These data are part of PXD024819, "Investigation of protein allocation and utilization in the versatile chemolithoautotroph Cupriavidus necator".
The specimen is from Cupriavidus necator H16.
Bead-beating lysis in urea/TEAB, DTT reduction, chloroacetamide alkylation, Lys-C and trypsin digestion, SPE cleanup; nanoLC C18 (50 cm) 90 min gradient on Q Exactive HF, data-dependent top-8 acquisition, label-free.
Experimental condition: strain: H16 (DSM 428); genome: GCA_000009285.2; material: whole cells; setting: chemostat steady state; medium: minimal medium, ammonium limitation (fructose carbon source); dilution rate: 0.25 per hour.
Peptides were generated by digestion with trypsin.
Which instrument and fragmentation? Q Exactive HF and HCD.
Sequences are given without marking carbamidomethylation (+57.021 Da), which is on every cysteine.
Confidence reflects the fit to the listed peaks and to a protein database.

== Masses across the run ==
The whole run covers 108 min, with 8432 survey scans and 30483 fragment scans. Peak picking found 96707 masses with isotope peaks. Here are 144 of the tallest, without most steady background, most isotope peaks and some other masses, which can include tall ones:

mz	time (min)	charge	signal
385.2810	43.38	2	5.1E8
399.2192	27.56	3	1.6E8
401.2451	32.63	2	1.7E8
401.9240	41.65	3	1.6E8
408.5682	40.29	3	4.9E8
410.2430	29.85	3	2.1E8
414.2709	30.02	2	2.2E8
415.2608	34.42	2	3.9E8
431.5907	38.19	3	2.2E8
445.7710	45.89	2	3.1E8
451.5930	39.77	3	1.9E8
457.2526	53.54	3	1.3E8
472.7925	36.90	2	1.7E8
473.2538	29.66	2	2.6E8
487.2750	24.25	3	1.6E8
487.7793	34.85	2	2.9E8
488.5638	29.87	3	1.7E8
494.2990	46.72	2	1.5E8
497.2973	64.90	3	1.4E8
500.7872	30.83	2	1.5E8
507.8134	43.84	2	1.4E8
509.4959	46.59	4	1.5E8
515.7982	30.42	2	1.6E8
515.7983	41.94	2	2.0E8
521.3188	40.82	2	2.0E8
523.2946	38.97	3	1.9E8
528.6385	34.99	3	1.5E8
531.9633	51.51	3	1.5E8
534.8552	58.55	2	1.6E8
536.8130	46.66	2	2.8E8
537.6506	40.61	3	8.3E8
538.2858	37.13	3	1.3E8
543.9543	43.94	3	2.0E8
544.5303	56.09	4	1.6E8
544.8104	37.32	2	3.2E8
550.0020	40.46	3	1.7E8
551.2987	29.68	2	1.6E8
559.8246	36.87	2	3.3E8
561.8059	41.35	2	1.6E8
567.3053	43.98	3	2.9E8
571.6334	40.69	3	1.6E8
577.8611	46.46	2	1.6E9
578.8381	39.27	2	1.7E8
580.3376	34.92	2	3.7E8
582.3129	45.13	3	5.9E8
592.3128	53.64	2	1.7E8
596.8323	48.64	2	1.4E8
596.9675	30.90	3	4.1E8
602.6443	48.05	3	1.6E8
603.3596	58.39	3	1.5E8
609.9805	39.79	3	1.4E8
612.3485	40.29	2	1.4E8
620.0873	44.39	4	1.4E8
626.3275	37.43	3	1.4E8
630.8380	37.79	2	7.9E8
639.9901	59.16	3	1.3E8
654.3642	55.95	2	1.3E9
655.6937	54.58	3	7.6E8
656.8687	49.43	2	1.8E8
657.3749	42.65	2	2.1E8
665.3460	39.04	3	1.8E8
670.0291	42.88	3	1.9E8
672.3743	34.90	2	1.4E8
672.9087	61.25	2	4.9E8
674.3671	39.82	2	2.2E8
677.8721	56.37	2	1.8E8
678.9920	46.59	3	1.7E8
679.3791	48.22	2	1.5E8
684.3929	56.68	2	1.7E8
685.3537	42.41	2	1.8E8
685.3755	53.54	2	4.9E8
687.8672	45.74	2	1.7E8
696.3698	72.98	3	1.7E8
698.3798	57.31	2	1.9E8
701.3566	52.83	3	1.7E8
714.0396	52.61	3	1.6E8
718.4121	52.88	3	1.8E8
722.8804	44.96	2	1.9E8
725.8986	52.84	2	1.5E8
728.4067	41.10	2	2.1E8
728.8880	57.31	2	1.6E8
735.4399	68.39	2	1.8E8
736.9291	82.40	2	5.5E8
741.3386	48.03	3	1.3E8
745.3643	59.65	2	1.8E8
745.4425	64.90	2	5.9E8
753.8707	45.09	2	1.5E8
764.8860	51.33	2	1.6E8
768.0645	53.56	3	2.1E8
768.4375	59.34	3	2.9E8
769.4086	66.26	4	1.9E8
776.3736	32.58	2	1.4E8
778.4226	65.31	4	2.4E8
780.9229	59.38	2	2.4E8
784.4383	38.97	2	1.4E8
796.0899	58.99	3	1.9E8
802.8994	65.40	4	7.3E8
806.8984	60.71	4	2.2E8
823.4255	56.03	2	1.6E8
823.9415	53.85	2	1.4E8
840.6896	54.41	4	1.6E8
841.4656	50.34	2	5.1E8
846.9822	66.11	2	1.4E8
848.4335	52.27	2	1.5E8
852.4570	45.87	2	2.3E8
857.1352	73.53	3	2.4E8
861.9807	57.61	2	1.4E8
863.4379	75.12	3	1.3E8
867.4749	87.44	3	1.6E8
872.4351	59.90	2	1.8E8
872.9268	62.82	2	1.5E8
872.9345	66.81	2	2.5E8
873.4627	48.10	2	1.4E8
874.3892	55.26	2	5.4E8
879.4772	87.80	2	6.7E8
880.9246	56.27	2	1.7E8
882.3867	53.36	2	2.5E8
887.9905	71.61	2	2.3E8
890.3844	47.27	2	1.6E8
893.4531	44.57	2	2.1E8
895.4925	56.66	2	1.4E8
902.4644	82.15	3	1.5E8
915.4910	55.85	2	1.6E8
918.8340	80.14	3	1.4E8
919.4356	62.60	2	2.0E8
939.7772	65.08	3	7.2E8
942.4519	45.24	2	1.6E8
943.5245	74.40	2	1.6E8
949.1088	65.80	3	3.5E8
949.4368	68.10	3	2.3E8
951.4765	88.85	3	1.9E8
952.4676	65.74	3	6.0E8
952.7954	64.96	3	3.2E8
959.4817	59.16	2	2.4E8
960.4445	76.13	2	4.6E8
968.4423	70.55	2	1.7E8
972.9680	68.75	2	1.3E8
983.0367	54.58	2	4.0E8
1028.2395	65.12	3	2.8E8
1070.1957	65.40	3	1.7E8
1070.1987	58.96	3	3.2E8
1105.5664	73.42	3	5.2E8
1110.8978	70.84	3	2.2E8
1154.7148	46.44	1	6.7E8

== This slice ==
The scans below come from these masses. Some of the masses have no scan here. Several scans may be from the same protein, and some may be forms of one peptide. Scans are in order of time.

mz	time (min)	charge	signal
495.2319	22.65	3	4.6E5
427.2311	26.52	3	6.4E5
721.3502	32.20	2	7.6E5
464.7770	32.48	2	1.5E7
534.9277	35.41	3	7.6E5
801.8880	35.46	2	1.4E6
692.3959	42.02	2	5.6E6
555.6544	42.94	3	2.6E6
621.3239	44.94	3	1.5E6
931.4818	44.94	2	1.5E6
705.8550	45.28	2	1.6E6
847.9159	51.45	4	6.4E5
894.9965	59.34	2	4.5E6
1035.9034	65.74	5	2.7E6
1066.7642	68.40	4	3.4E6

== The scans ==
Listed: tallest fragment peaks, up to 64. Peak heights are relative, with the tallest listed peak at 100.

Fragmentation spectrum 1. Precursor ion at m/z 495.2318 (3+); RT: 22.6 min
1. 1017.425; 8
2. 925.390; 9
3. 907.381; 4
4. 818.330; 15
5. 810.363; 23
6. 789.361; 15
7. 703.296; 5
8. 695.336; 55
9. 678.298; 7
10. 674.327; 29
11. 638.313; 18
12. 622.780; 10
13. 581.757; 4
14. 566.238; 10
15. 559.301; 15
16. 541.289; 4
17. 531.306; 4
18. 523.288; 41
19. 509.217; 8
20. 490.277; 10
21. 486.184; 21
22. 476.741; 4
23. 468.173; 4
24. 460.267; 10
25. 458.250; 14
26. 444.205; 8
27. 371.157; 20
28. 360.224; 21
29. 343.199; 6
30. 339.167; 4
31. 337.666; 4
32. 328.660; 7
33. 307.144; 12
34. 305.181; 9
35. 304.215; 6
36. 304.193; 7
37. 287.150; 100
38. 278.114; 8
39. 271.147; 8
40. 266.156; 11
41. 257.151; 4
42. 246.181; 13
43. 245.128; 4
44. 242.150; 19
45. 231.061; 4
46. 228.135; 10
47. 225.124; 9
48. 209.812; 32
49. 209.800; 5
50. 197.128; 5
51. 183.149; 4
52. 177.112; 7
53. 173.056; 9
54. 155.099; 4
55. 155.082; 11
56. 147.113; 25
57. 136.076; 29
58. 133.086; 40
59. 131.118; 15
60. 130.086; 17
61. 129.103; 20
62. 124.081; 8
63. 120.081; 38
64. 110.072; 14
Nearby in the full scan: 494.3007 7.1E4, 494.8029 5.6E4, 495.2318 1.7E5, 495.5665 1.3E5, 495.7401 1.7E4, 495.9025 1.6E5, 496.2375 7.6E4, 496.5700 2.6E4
Proposed peptides:
1. FRPGTDDGDYNVK, almost certain, 99%
Labelled peaks: 120.081 imm F; 129.103 y1-18; 130.086 y1-17; 136.076 imm Y; 147.113 y1; 155.082 int(PG); 173.056 int(DG); 231.061 int(DD); 246.181 y2; 271.147 b5-18^2+; 278.114 int(YN); 287.150 b2-17; 328.660 b6-18^2+; 337.666 b6^2+; 339.167 y6-18^2+; 343.199 y3-17; 360.224 y3; 371.157 int(PGTD); 458.250 b4; 486.184 int(PGTDD); 523.288 y4; 531.306 a5; 541.289 b5-18; 559.301 b5; 581.757 y11-18^2+; 638.313 y5; 674.327 b6; 695.336 y6; 789.361 b7; 810.363 y7; 907.381 y8-18; 925.390 y8

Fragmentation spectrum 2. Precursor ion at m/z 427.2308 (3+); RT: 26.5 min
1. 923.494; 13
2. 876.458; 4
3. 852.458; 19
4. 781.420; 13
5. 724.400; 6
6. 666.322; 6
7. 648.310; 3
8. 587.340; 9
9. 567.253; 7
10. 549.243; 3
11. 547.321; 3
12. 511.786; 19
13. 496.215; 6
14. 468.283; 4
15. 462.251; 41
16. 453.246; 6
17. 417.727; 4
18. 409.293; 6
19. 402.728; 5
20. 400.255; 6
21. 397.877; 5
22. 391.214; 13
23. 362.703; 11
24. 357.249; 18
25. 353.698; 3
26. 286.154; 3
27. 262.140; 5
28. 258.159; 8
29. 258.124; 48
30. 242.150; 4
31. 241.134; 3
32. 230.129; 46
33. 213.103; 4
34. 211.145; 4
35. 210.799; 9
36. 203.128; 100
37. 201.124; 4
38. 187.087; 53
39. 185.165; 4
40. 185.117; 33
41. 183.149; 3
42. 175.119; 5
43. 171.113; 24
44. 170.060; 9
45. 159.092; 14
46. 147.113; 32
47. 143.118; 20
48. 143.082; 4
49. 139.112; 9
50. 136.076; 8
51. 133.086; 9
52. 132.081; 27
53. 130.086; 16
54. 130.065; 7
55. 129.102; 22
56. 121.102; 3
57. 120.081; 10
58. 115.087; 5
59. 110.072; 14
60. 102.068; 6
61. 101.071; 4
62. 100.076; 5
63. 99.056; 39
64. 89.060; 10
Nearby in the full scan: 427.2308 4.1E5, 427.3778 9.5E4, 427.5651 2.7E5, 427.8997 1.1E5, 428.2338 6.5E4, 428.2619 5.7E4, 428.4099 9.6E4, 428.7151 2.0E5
Proposed peptides:
1. AWVAAGHTEPLK, almost certain, 99%
Labelled peaks: 110.072 imm H; 115.087 int(AA-28); 129.102 y1-18; 130.086 y1-17; 143.082 int(AA); 143.118 int(VA-28); 147.113 y1; 159.092 imm W; 171.113 int(VA); 183.149 int(PL-28); 211.145 int(PL); 230.129 a2; 242.150 int(VAA); 258.124 b2; 258.159 int(WV-28); 286.154 int(WV); 353.698 y6-18^2+; 357.249 y3; 362.703 y6^2+; 391.214 y7^2+; 417.727 y8-18^2+; 453.246 y9-18^2+; 462.251 y9^2+; 468.283 y4-18; 511.786 y10^2+; 587.340 y5; 724.400 y6; 781.420 y7; 852.458 y8; 923.494 y9

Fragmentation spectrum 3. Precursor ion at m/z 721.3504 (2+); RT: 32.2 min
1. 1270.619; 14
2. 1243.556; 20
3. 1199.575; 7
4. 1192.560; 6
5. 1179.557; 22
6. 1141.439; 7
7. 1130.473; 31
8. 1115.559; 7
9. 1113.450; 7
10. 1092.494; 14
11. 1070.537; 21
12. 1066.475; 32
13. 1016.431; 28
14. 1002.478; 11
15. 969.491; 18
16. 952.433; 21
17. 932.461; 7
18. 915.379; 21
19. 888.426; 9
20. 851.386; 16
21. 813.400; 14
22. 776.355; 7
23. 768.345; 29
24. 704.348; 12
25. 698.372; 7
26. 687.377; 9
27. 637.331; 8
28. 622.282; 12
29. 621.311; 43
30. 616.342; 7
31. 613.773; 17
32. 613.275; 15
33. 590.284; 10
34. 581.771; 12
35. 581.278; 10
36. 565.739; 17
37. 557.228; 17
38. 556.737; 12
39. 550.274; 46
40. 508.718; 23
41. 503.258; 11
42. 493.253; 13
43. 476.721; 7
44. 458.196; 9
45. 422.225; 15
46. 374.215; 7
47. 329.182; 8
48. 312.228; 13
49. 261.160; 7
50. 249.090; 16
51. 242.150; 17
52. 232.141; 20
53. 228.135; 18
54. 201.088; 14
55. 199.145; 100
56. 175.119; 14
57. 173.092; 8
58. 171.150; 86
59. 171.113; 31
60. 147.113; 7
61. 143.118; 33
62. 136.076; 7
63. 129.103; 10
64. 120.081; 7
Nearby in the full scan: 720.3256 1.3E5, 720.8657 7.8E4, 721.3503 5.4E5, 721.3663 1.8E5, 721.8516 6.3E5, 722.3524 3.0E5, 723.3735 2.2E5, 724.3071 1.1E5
Proposed peptides:
1. VVLNTM[Oxidation]M[Oxidation]AGGGFGR, almost certain, 99%
Labelled peaks: 120.081 imm F; 171.150 a2; 175.119 y1; 199.145 b2; 228.135 int(LN); 232.141 y2; 249.090 int(TM[Oxidation]); 312.228 b3; 329.182 int(LNT); 458.196 y9^2+; 476.721 y10-64^2+; 493.253 y5; 508.718 y10^2+; 550.274 y6; 556.737 y11-18^2+; 557.228 y11-17^2+; 565.739 y11^2+; 590.284 y12-64^2+; 613.275 y12-18^2+; 613.773 y12-17^2+; 621.311 y7; 622.282 y12^2+; 704.348 y8-64; 768.345 y8; 851.386 y9-64; 915.379 y9; 952.433 y10-64; 1016.431 y10; 1066.475 y11-64; 1113.450 y11-17; 1130.473 y11; 1179.557 y12-64; 1192.560 b12-18; 1243.556 y12

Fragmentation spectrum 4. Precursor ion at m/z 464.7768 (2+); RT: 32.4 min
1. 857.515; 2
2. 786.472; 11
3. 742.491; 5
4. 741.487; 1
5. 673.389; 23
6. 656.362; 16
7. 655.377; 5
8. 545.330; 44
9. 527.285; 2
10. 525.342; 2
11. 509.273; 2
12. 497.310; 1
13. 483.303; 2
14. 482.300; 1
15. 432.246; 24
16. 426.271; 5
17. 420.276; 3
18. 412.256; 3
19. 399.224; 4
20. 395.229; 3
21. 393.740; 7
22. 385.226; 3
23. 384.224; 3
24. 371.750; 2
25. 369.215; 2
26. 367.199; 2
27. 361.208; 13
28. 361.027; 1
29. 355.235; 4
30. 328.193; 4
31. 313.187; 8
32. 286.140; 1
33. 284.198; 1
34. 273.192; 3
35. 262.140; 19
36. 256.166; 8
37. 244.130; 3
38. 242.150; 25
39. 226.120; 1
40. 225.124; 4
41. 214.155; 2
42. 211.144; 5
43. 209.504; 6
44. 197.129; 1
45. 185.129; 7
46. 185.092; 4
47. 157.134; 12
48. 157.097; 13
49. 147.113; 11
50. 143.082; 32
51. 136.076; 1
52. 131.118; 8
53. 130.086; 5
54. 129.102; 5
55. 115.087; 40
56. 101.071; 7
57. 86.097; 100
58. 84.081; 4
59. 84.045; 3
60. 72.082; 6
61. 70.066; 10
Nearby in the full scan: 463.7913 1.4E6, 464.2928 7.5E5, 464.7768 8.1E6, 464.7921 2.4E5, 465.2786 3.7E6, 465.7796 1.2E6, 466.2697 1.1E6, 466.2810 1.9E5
Proposed peptides:
1. AALQLAVDK, almost certain, 99%
Labelled peaks: 72.082 imm V; 84.045 imm Q-17; 84.081 imm K-17; 86.097 imm L/I; 101.071 imm Q; 115.087 a2; 129.102 y1-18; 130.086 y1-17; 143.082 b2; 147.113 y1; 157.134 int(AL-28); 185.129 int(AL); 214.155 int(LQ-28); 242.150 int(LQ); 244.130 y2-18; 256.166 b3; 262.140 y2; 284.198 int(LAV); 286.140 int(AVD); 313.187 int(ALQ); 328.193 y6-18^2+; 355.235 int(LQL); 361.208 y3; 367.199 b4-17; 384.224 b4; 385.226 y7-17^2+; 393.740 y7^2+; 399.224 int(LAVD); 412.256 int(QLAV); 426.271 int(ALQL); 432.246 y4; 497.310 b5; 545.330 y5; 655.377 y6-18; 656.362 y6-17; 673.389 y6; 786.472 y7; 857.515 y8

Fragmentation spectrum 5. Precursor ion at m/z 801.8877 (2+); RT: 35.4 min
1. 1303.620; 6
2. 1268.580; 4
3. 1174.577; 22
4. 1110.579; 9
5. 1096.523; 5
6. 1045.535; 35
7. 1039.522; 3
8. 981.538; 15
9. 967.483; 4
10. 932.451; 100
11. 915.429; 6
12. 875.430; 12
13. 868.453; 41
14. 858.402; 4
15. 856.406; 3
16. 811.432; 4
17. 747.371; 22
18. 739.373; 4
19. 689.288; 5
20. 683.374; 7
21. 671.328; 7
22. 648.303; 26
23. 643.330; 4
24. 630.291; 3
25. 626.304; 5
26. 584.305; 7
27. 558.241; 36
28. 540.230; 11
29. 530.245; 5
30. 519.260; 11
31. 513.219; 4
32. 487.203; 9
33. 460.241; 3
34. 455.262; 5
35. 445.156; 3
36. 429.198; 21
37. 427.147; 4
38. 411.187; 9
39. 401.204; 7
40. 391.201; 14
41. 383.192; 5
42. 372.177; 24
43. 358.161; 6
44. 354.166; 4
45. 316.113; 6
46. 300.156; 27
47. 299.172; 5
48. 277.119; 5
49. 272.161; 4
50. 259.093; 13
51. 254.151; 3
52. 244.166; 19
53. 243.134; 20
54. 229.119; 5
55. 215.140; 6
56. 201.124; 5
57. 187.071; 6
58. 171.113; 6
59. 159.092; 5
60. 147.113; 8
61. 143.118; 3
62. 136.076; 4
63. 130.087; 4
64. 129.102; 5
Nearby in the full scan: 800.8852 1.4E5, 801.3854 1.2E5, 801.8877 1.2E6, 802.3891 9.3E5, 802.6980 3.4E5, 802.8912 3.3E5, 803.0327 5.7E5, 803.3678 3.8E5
Proposed peptides:
1. ADLEEIGQVEQM[Oxidation]PK, almost certain, 99%
Labelled peaks: 129.102 y1-18; 130.087 y1-17; 143.118 int(IG-28); 147.113 y1; 171.113 int(IG); 187.071 b2; 201.124 int(DL-28); 215.140 int(LE-28); 229.119 int(DL); 243.134 int(LE); 244.166 y2; 259.093 int(EE); 272.161 a3; 299.172 int(IGQ); 300.156 b3; 354.166 int(LEE-18); 358.161 int(DLE); 372.177 int(LEE); 391.201 y3; 401.204 a4; 411.187 b4-18; 429.198 b4; 455.262 y4-64; 487.203 int(DLEE); 519.260 y4; 530.245 a5; 540.230 b5-18; 558.241 b5; 584.305 y5-64; 630.291 y5-18; 643.330 a6; 648.303 y5; 671.328 b6; 683.374 y6-64; 747.371 y6; 811.432 y7-64; 856.406 b8; 858.402 y7-17; 868.453 y8-64; 875.430 y7; 915.429 y8-17; 932.451 y8; 981.538 y9-64; 1045.535 y9; 1110.579 y10-64; 1174.577 y10; 1303.620 y11

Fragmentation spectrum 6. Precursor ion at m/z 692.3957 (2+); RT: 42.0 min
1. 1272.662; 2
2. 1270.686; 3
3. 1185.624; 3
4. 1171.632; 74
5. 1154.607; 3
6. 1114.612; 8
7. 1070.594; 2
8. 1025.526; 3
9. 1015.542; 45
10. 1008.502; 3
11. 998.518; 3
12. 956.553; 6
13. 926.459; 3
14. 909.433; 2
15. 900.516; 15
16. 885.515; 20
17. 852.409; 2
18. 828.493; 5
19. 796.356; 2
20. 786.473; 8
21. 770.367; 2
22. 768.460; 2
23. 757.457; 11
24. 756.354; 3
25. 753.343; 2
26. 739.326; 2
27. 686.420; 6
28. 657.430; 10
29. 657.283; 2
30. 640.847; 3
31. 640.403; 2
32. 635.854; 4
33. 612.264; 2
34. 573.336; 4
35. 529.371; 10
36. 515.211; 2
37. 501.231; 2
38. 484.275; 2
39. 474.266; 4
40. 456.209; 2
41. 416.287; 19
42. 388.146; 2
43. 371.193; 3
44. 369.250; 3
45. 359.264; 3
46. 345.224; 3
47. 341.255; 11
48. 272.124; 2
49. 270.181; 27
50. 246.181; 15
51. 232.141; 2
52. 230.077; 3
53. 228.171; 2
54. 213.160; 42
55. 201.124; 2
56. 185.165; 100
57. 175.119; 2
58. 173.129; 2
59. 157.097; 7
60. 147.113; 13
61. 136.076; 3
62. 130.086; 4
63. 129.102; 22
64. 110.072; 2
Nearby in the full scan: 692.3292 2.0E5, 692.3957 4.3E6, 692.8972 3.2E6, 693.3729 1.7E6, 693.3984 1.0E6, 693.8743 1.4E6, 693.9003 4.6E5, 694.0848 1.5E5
Proposed peptides:
1. LVGVDNEQLGIVK, almost certain, 99%
Labelled peaks: 129.102 y1-18; 130.086 y1-17; 147.113 y1; 157.097 int(VG); 185.165 a2; 213.160 b2; 228.171 y2-18; 230.077 int(DN); 246.181 y2; 270.181 b3; 272.124 int(GVD); 341.255 y3-18; 359.264 y3; 369.250 b4; 371.193 int(EQL); 416.287 y4; 484.275 b5; 529.371 y5; 635.854 y12^2+; 640.403 y6-17; 657.430 y6; 768.460 y7-18; 786.473 y7; 900.516 y8; 998.518 y9-17; 1008.502 b10-17; 1015.542 y9; 1025.526 b10; 1114.612 y10; 1154.607 y11-17; 1171.632 y11

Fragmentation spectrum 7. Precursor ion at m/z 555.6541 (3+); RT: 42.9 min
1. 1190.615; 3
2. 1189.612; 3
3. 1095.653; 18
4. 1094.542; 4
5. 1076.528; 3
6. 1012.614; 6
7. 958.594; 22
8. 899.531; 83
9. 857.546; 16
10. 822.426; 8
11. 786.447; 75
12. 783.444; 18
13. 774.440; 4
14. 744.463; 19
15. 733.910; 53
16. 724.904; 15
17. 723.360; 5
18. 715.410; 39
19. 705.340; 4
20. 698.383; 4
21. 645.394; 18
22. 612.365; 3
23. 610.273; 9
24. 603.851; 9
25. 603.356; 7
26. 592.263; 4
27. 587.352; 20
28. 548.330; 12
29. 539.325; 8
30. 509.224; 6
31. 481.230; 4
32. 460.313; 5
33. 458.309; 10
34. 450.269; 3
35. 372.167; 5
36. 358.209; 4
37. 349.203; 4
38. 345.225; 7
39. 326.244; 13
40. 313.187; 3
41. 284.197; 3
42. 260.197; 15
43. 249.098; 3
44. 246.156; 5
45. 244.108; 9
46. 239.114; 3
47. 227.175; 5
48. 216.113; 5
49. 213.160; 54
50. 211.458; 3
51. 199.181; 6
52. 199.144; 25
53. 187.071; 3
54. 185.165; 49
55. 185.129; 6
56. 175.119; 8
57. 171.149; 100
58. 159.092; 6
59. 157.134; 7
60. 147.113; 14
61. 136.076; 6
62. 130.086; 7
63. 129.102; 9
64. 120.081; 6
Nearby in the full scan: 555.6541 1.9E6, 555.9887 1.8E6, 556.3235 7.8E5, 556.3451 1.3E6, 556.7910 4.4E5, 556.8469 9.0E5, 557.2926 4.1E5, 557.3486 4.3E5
Proposed peptides:
1. VVGWQHTIVGQSILK, almost certain, 99%
Labelled peaks: 129.102 y1-18; 130.086 y1-17; 147.113 y1; 159.092 imm W; 171.149 a2; 199.144 b2; 199.181 int(IL-28); 216.113 int(GW-28); 227.175 int(IL); 239.114 int(HT); 244.108 int(GW); 260.197 y2; 372.167 int(GWQ); 460.313 y4; 509.224 int(GWQH); 539.325 y10-18^2+; 548.330 y10^2+; 603.356 y11-18^2+; 603.851 y11-17^2+; 612.365 y11^2+; 645.394 y6; 724.904 y13-18^2+; 733.910 y13^2+; 744.463 y7; 774.440 y14-18^2+; 783.444 y14^2+; 857.546 y8; 958.594 y9; 1095.653 y10
Likely interfering peptide: VLLAQEIVAR [z=2] - 175.119 y1; 213.160 b2; 246.156 y2; 326.244 b3; 345.225 y3; 458.309 y4; 587.352 y5; 715.410 y6; 786.447 y7; 899.531 y8; 1012.614 y9

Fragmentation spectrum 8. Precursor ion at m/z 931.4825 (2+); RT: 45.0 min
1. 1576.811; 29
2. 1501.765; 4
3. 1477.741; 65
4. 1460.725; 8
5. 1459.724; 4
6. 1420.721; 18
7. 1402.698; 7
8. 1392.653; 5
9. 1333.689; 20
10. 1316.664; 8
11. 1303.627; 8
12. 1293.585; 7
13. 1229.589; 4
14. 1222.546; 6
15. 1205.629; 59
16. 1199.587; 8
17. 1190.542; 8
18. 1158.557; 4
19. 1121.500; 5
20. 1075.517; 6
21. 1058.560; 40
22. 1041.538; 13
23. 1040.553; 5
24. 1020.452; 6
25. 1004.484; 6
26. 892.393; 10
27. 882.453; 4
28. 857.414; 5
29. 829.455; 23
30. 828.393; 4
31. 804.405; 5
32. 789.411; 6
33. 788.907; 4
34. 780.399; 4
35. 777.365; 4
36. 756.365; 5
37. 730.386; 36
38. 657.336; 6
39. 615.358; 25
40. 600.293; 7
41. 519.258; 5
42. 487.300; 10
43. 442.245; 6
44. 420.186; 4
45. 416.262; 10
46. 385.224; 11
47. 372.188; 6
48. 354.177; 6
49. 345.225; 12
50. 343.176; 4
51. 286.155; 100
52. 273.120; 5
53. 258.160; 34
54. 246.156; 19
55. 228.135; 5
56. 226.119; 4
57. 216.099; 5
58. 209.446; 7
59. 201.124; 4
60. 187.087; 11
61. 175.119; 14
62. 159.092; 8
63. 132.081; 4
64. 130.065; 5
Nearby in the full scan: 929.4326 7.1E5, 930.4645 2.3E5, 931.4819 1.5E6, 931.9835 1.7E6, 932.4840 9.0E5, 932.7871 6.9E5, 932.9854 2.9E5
Proposed peptides:
1. VWVGSQFQTVDQAAVAR, almost certain, 99%
Labelled peaks: 159.092 imm W; 175.119 y1; 201.124 int(TV); 216.099 int(SQ); 246.156 y2; 258.160 a2; 273.120 int(GSQ); 286.155 b2; 343.176 int(WVG); 345.225 y3; 372.188 int(VGSQ); 385.224 b3; 416.262 y4; 420.186 int(GSQF); 442.245 b4; 487.300 y5; 615.358 y6; 657.336 b6; 730.386 y7; 780.399 y15-17^2+; 788.907 y15^2+; 789.411 y15^2+ iso1; 804.405 b7; 829.455 y8; 1040.553 y10-18; 1041.538 y10-17; 1058.560 y10; 1205.629 y11; 1229.589 b11-18; 1316.664 y12-17; 1333.689 y12; 1402.698 y13-18; 1420.721 y13; 1459.724 y14-18; 1460.725 y14-17; 1477.741 y14; 1576.811 y15

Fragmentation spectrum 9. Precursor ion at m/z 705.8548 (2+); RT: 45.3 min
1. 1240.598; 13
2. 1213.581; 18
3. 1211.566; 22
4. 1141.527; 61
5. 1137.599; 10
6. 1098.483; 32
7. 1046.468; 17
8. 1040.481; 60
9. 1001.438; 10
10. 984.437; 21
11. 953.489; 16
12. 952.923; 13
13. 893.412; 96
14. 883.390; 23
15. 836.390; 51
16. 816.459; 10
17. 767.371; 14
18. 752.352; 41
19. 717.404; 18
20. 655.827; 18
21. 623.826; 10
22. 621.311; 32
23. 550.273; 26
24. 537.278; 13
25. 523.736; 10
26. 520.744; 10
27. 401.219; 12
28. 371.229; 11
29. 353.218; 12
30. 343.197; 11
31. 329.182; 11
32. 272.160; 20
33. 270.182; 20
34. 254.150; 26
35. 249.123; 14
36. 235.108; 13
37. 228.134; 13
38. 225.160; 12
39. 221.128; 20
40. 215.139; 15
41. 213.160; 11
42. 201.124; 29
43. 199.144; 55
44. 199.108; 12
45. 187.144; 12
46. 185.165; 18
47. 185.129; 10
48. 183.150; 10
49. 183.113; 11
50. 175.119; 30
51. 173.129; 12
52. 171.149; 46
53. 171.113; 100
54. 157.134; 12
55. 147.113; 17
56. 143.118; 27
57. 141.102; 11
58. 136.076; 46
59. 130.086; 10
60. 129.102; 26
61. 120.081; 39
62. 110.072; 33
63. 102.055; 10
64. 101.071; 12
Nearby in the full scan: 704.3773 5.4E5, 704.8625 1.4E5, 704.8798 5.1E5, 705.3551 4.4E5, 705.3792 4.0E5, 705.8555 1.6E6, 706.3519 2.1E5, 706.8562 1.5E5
Proposed peptides:
1. VVLNTMMAGGGFGR selected as M+1, almost certain, 99%
Labelled peaks: 120.081 imm F; 171.149 a2; 175.119 y1; 199.144 b2; 329.182 int(LNT); 550.273 y6; 621.311 y7; 655.827 y13^2+; 752.352 y8; 883.390 y9; 984.437 y10; 1098.483 y11; 1211.566 y12

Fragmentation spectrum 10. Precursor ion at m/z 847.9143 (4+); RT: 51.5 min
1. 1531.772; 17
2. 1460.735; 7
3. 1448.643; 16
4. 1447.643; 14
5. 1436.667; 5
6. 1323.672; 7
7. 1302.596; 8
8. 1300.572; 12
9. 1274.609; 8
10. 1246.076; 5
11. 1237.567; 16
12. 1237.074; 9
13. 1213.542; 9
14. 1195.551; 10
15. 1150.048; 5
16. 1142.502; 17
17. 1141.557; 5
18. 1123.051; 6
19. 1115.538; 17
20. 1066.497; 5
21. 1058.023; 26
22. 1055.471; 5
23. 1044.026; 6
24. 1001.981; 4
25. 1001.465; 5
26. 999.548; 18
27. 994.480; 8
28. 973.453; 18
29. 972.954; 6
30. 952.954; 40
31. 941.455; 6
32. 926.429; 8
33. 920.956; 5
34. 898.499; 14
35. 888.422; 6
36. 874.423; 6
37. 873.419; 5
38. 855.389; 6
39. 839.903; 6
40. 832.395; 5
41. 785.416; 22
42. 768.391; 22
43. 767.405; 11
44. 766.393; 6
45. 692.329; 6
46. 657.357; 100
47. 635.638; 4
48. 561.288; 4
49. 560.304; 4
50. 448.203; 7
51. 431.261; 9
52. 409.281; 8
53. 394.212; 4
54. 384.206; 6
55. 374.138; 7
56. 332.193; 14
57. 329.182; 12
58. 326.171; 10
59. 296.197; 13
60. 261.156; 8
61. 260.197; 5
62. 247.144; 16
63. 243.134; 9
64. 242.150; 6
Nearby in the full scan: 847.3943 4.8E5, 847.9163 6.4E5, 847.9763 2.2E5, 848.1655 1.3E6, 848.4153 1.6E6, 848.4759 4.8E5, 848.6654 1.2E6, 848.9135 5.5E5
Proposed peptides:
1. IEADFRFPYLAHAPM[Oxidation]EPLN[Deamidated]CTLQPEVAGGK, almost certain, 98%
Labelled peaks: 242.150 int(LQ); 243.134 b2; 261.156 y3; 326.171 int(PLN[Deamidated]); 329.182 y7^2+; 332.193 y4; 374.138 int(PM[Oxidation]E); 384.206 y8-18^2+; 431.261 y5; 560.304 y6; 635.638 b16^3+; 657.357 y7; 766.393 b13^2+; 767.405 y8-18; 768.391 y8-17; 785.416 y8; 898.499 y9; 952.954 b16^2+; 999.548 y10; 1058.023 b18^2+; 1115.538 b19^2+; 1195.551 b20^2+; 1237.074 b21-18^2+; 1237.567 b21-17^2+; 1246.076 b21^2+; 1274.609 y12; 1323.672 b11; 1460.735 b12; 1531.772 b13

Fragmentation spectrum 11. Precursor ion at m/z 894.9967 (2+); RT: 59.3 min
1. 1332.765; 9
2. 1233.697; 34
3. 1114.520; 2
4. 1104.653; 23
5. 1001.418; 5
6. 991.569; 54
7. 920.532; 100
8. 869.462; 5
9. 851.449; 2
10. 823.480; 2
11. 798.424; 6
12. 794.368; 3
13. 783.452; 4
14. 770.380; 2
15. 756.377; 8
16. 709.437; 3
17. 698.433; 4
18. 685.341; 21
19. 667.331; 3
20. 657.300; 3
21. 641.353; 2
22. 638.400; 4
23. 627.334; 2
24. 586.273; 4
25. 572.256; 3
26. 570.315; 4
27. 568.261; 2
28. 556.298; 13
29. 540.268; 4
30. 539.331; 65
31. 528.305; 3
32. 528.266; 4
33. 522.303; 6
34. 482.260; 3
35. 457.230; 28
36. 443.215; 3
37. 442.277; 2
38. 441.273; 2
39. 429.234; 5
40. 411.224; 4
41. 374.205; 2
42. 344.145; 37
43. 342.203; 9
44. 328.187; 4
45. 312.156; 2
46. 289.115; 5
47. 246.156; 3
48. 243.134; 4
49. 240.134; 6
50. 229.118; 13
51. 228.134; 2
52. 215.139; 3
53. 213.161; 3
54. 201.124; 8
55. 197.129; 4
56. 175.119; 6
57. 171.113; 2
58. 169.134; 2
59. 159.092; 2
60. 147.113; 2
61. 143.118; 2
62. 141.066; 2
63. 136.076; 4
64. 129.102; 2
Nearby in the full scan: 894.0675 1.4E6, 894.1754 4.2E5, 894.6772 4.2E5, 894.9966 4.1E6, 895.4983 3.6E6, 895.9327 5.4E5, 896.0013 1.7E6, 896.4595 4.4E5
Proposed peptides:
1. DLDLVEIAPNAVPPVAR, almost certain, 99%
Labelled peaks: 143.118 int(AV-28); 169.134 int(VP-28); 171.113 int(AV); 175.119 y1; 197.129 int(VP); 201.124 a2; 213.161 int(LV); 215.139 int(EI-28); 229.118 b2; 243.134 int(EI); 246.156 y2; 328.187 int(DLV); 342.203 int(LDL); 344.145 b3; 411.224 int(EIAP); 429.234 a4; 441.273 int(LDLV); 442.277 y4; 457.230 b4; 522.303 y5-17; 528.305 a5; 539.331 y5; 556.298 b5; 638.400 y6; 667.331 b6-18; 685.341 b6; 709.437 y7; 798.424 b7; 823.480 y8; 851.449 b8-18; 869.462 b8; 920.532 y9; 991.569 y10; 1104.653 y11; 1233.697 y12; 1332.765 y13

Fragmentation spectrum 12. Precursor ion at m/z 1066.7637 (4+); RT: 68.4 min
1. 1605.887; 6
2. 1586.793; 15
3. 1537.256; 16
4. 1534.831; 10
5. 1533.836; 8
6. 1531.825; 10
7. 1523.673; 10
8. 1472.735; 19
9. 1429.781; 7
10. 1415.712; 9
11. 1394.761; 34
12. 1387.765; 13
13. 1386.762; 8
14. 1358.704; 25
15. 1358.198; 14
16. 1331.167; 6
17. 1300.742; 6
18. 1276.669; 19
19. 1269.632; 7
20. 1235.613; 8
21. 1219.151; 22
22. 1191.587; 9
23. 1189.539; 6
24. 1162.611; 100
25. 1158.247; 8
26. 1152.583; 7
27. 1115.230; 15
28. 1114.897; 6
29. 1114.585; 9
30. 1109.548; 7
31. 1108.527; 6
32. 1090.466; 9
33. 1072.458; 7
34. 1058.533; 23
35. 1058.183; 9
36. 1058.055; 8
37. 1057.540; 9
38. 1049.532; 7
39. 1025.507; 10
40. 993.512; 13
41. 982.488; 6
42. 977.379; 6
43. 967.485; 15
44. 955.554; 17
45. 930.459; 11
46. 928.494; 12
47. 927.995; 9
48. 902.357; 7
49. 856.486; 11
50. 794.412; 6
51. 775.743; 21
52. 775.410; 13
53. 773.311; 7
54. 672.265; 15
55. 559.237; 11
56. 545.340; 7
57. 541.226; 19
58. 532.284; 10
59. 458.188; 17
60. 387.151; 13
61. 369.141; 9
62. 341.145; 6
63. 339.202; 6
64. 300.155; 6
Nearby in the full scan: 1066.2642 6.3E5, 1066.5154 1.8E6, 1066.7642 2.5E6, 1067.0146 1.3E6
Proposed peptides:
1. N[Deamidated]GVDATMTEGIVENDYDLPLQMSVHHPQVDVPVLWWR selected as M+2, highly likely, 90%
Labelled peaks: 300.155 int(EGI); 339.202 int(PLQ); 369.141 b4-18; 387.151 b4; 458.188 b5; 541.226 b6-18; 559.237 b6; 672.265 b7-18; 773.311 b8-18; 775.410 y19^3+; 775.743 y19^3+ iso1; 856.486 y6; 902.357 b9-18; 927.995 y15^2+; 928.494 y15^2+ iso1; 955.554 y7; 977.379 b10; 993.512 y16^2+; 1057.540 y17^2+; 1072.458 b11-18; 1090.466 b11; 1114.897 y28^3+; 1115.230 y28^3+ iso1; 1162.611 y19^2+; 1189.539 b12; 1191.587 y30^3+; 1219.151 y20^2+; 1276.669 y21^2+; 1358.198 y22^2+; 1358.704 y22^2+ iso1; 1394.761 y11; 1415.712 y23^2+; 1472.735 y24^2+; 1531.825 y12; 1537.256 y25^2+; 1586.793 y26^2+

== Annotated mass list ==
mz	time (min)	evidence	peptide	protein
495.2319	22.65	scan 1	FRPGTDDGDYNVK	infC
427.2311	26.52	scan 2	AWVAAGHTEPLK	coxL2
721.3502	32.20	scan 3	VVLNTM[Oxidation]M[Oxidation]AGGGFGR	coxL2
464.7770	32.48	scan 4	AALQLAVDK	coxL2
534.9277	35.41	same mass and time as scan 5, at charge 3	ADLEEIGQVEQM[Oxidation]PK	infC
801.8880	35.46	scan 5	ADLEEIGQVEQM[Oxidation]PK	infC
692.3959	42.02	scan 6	LVGVDNEQLGIVK	infC
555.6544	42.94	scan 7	VVGWQHTIVGQSILK	coxL2
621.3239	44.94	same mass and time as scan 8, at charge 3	VWVGSQFQTVDQAAVAR	coxL2
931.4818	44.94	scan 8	VWVGSQFQTVDQAAVAR	coxL2
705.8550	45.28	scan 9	VVLNTMMAGGGFGR selected as M+1	coxL2
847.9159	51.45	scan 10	IEADFRFPYLAHAPM[Oxidation]EPLN[Deamidated]CTLQPEVAGGK	coxL2
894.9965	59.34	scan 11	DLDLVEIAPNAVPPVAR	infC
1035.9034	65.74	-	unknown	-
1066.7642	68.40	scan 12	N[Deamidated]GVDATMTEGIVENDYDLPLQMSVHHPQVDVPVLWWR selected as M+2	coxL2

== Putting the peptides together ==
- Scans 1, 5, 6 and 11: 4 peptides of Translation initiation factor IF-3 (infC, A0AAE5ZCV1). These scans cover residues 20-32, 44-60, 92-104 and 144-157 of its 173 residues.
- Scans 2, 3, 4, 7, 8, 9, 10 and 12: 7 peptides of Aerobic-type carbon monoxide dehydrogenase homolog, large subunit (coxL2, Q0KDS2). These scans cover residues 353-382, 388-404, 413-426, 444-455, 487-501, 512-548 and 592-600 of its 752 residues.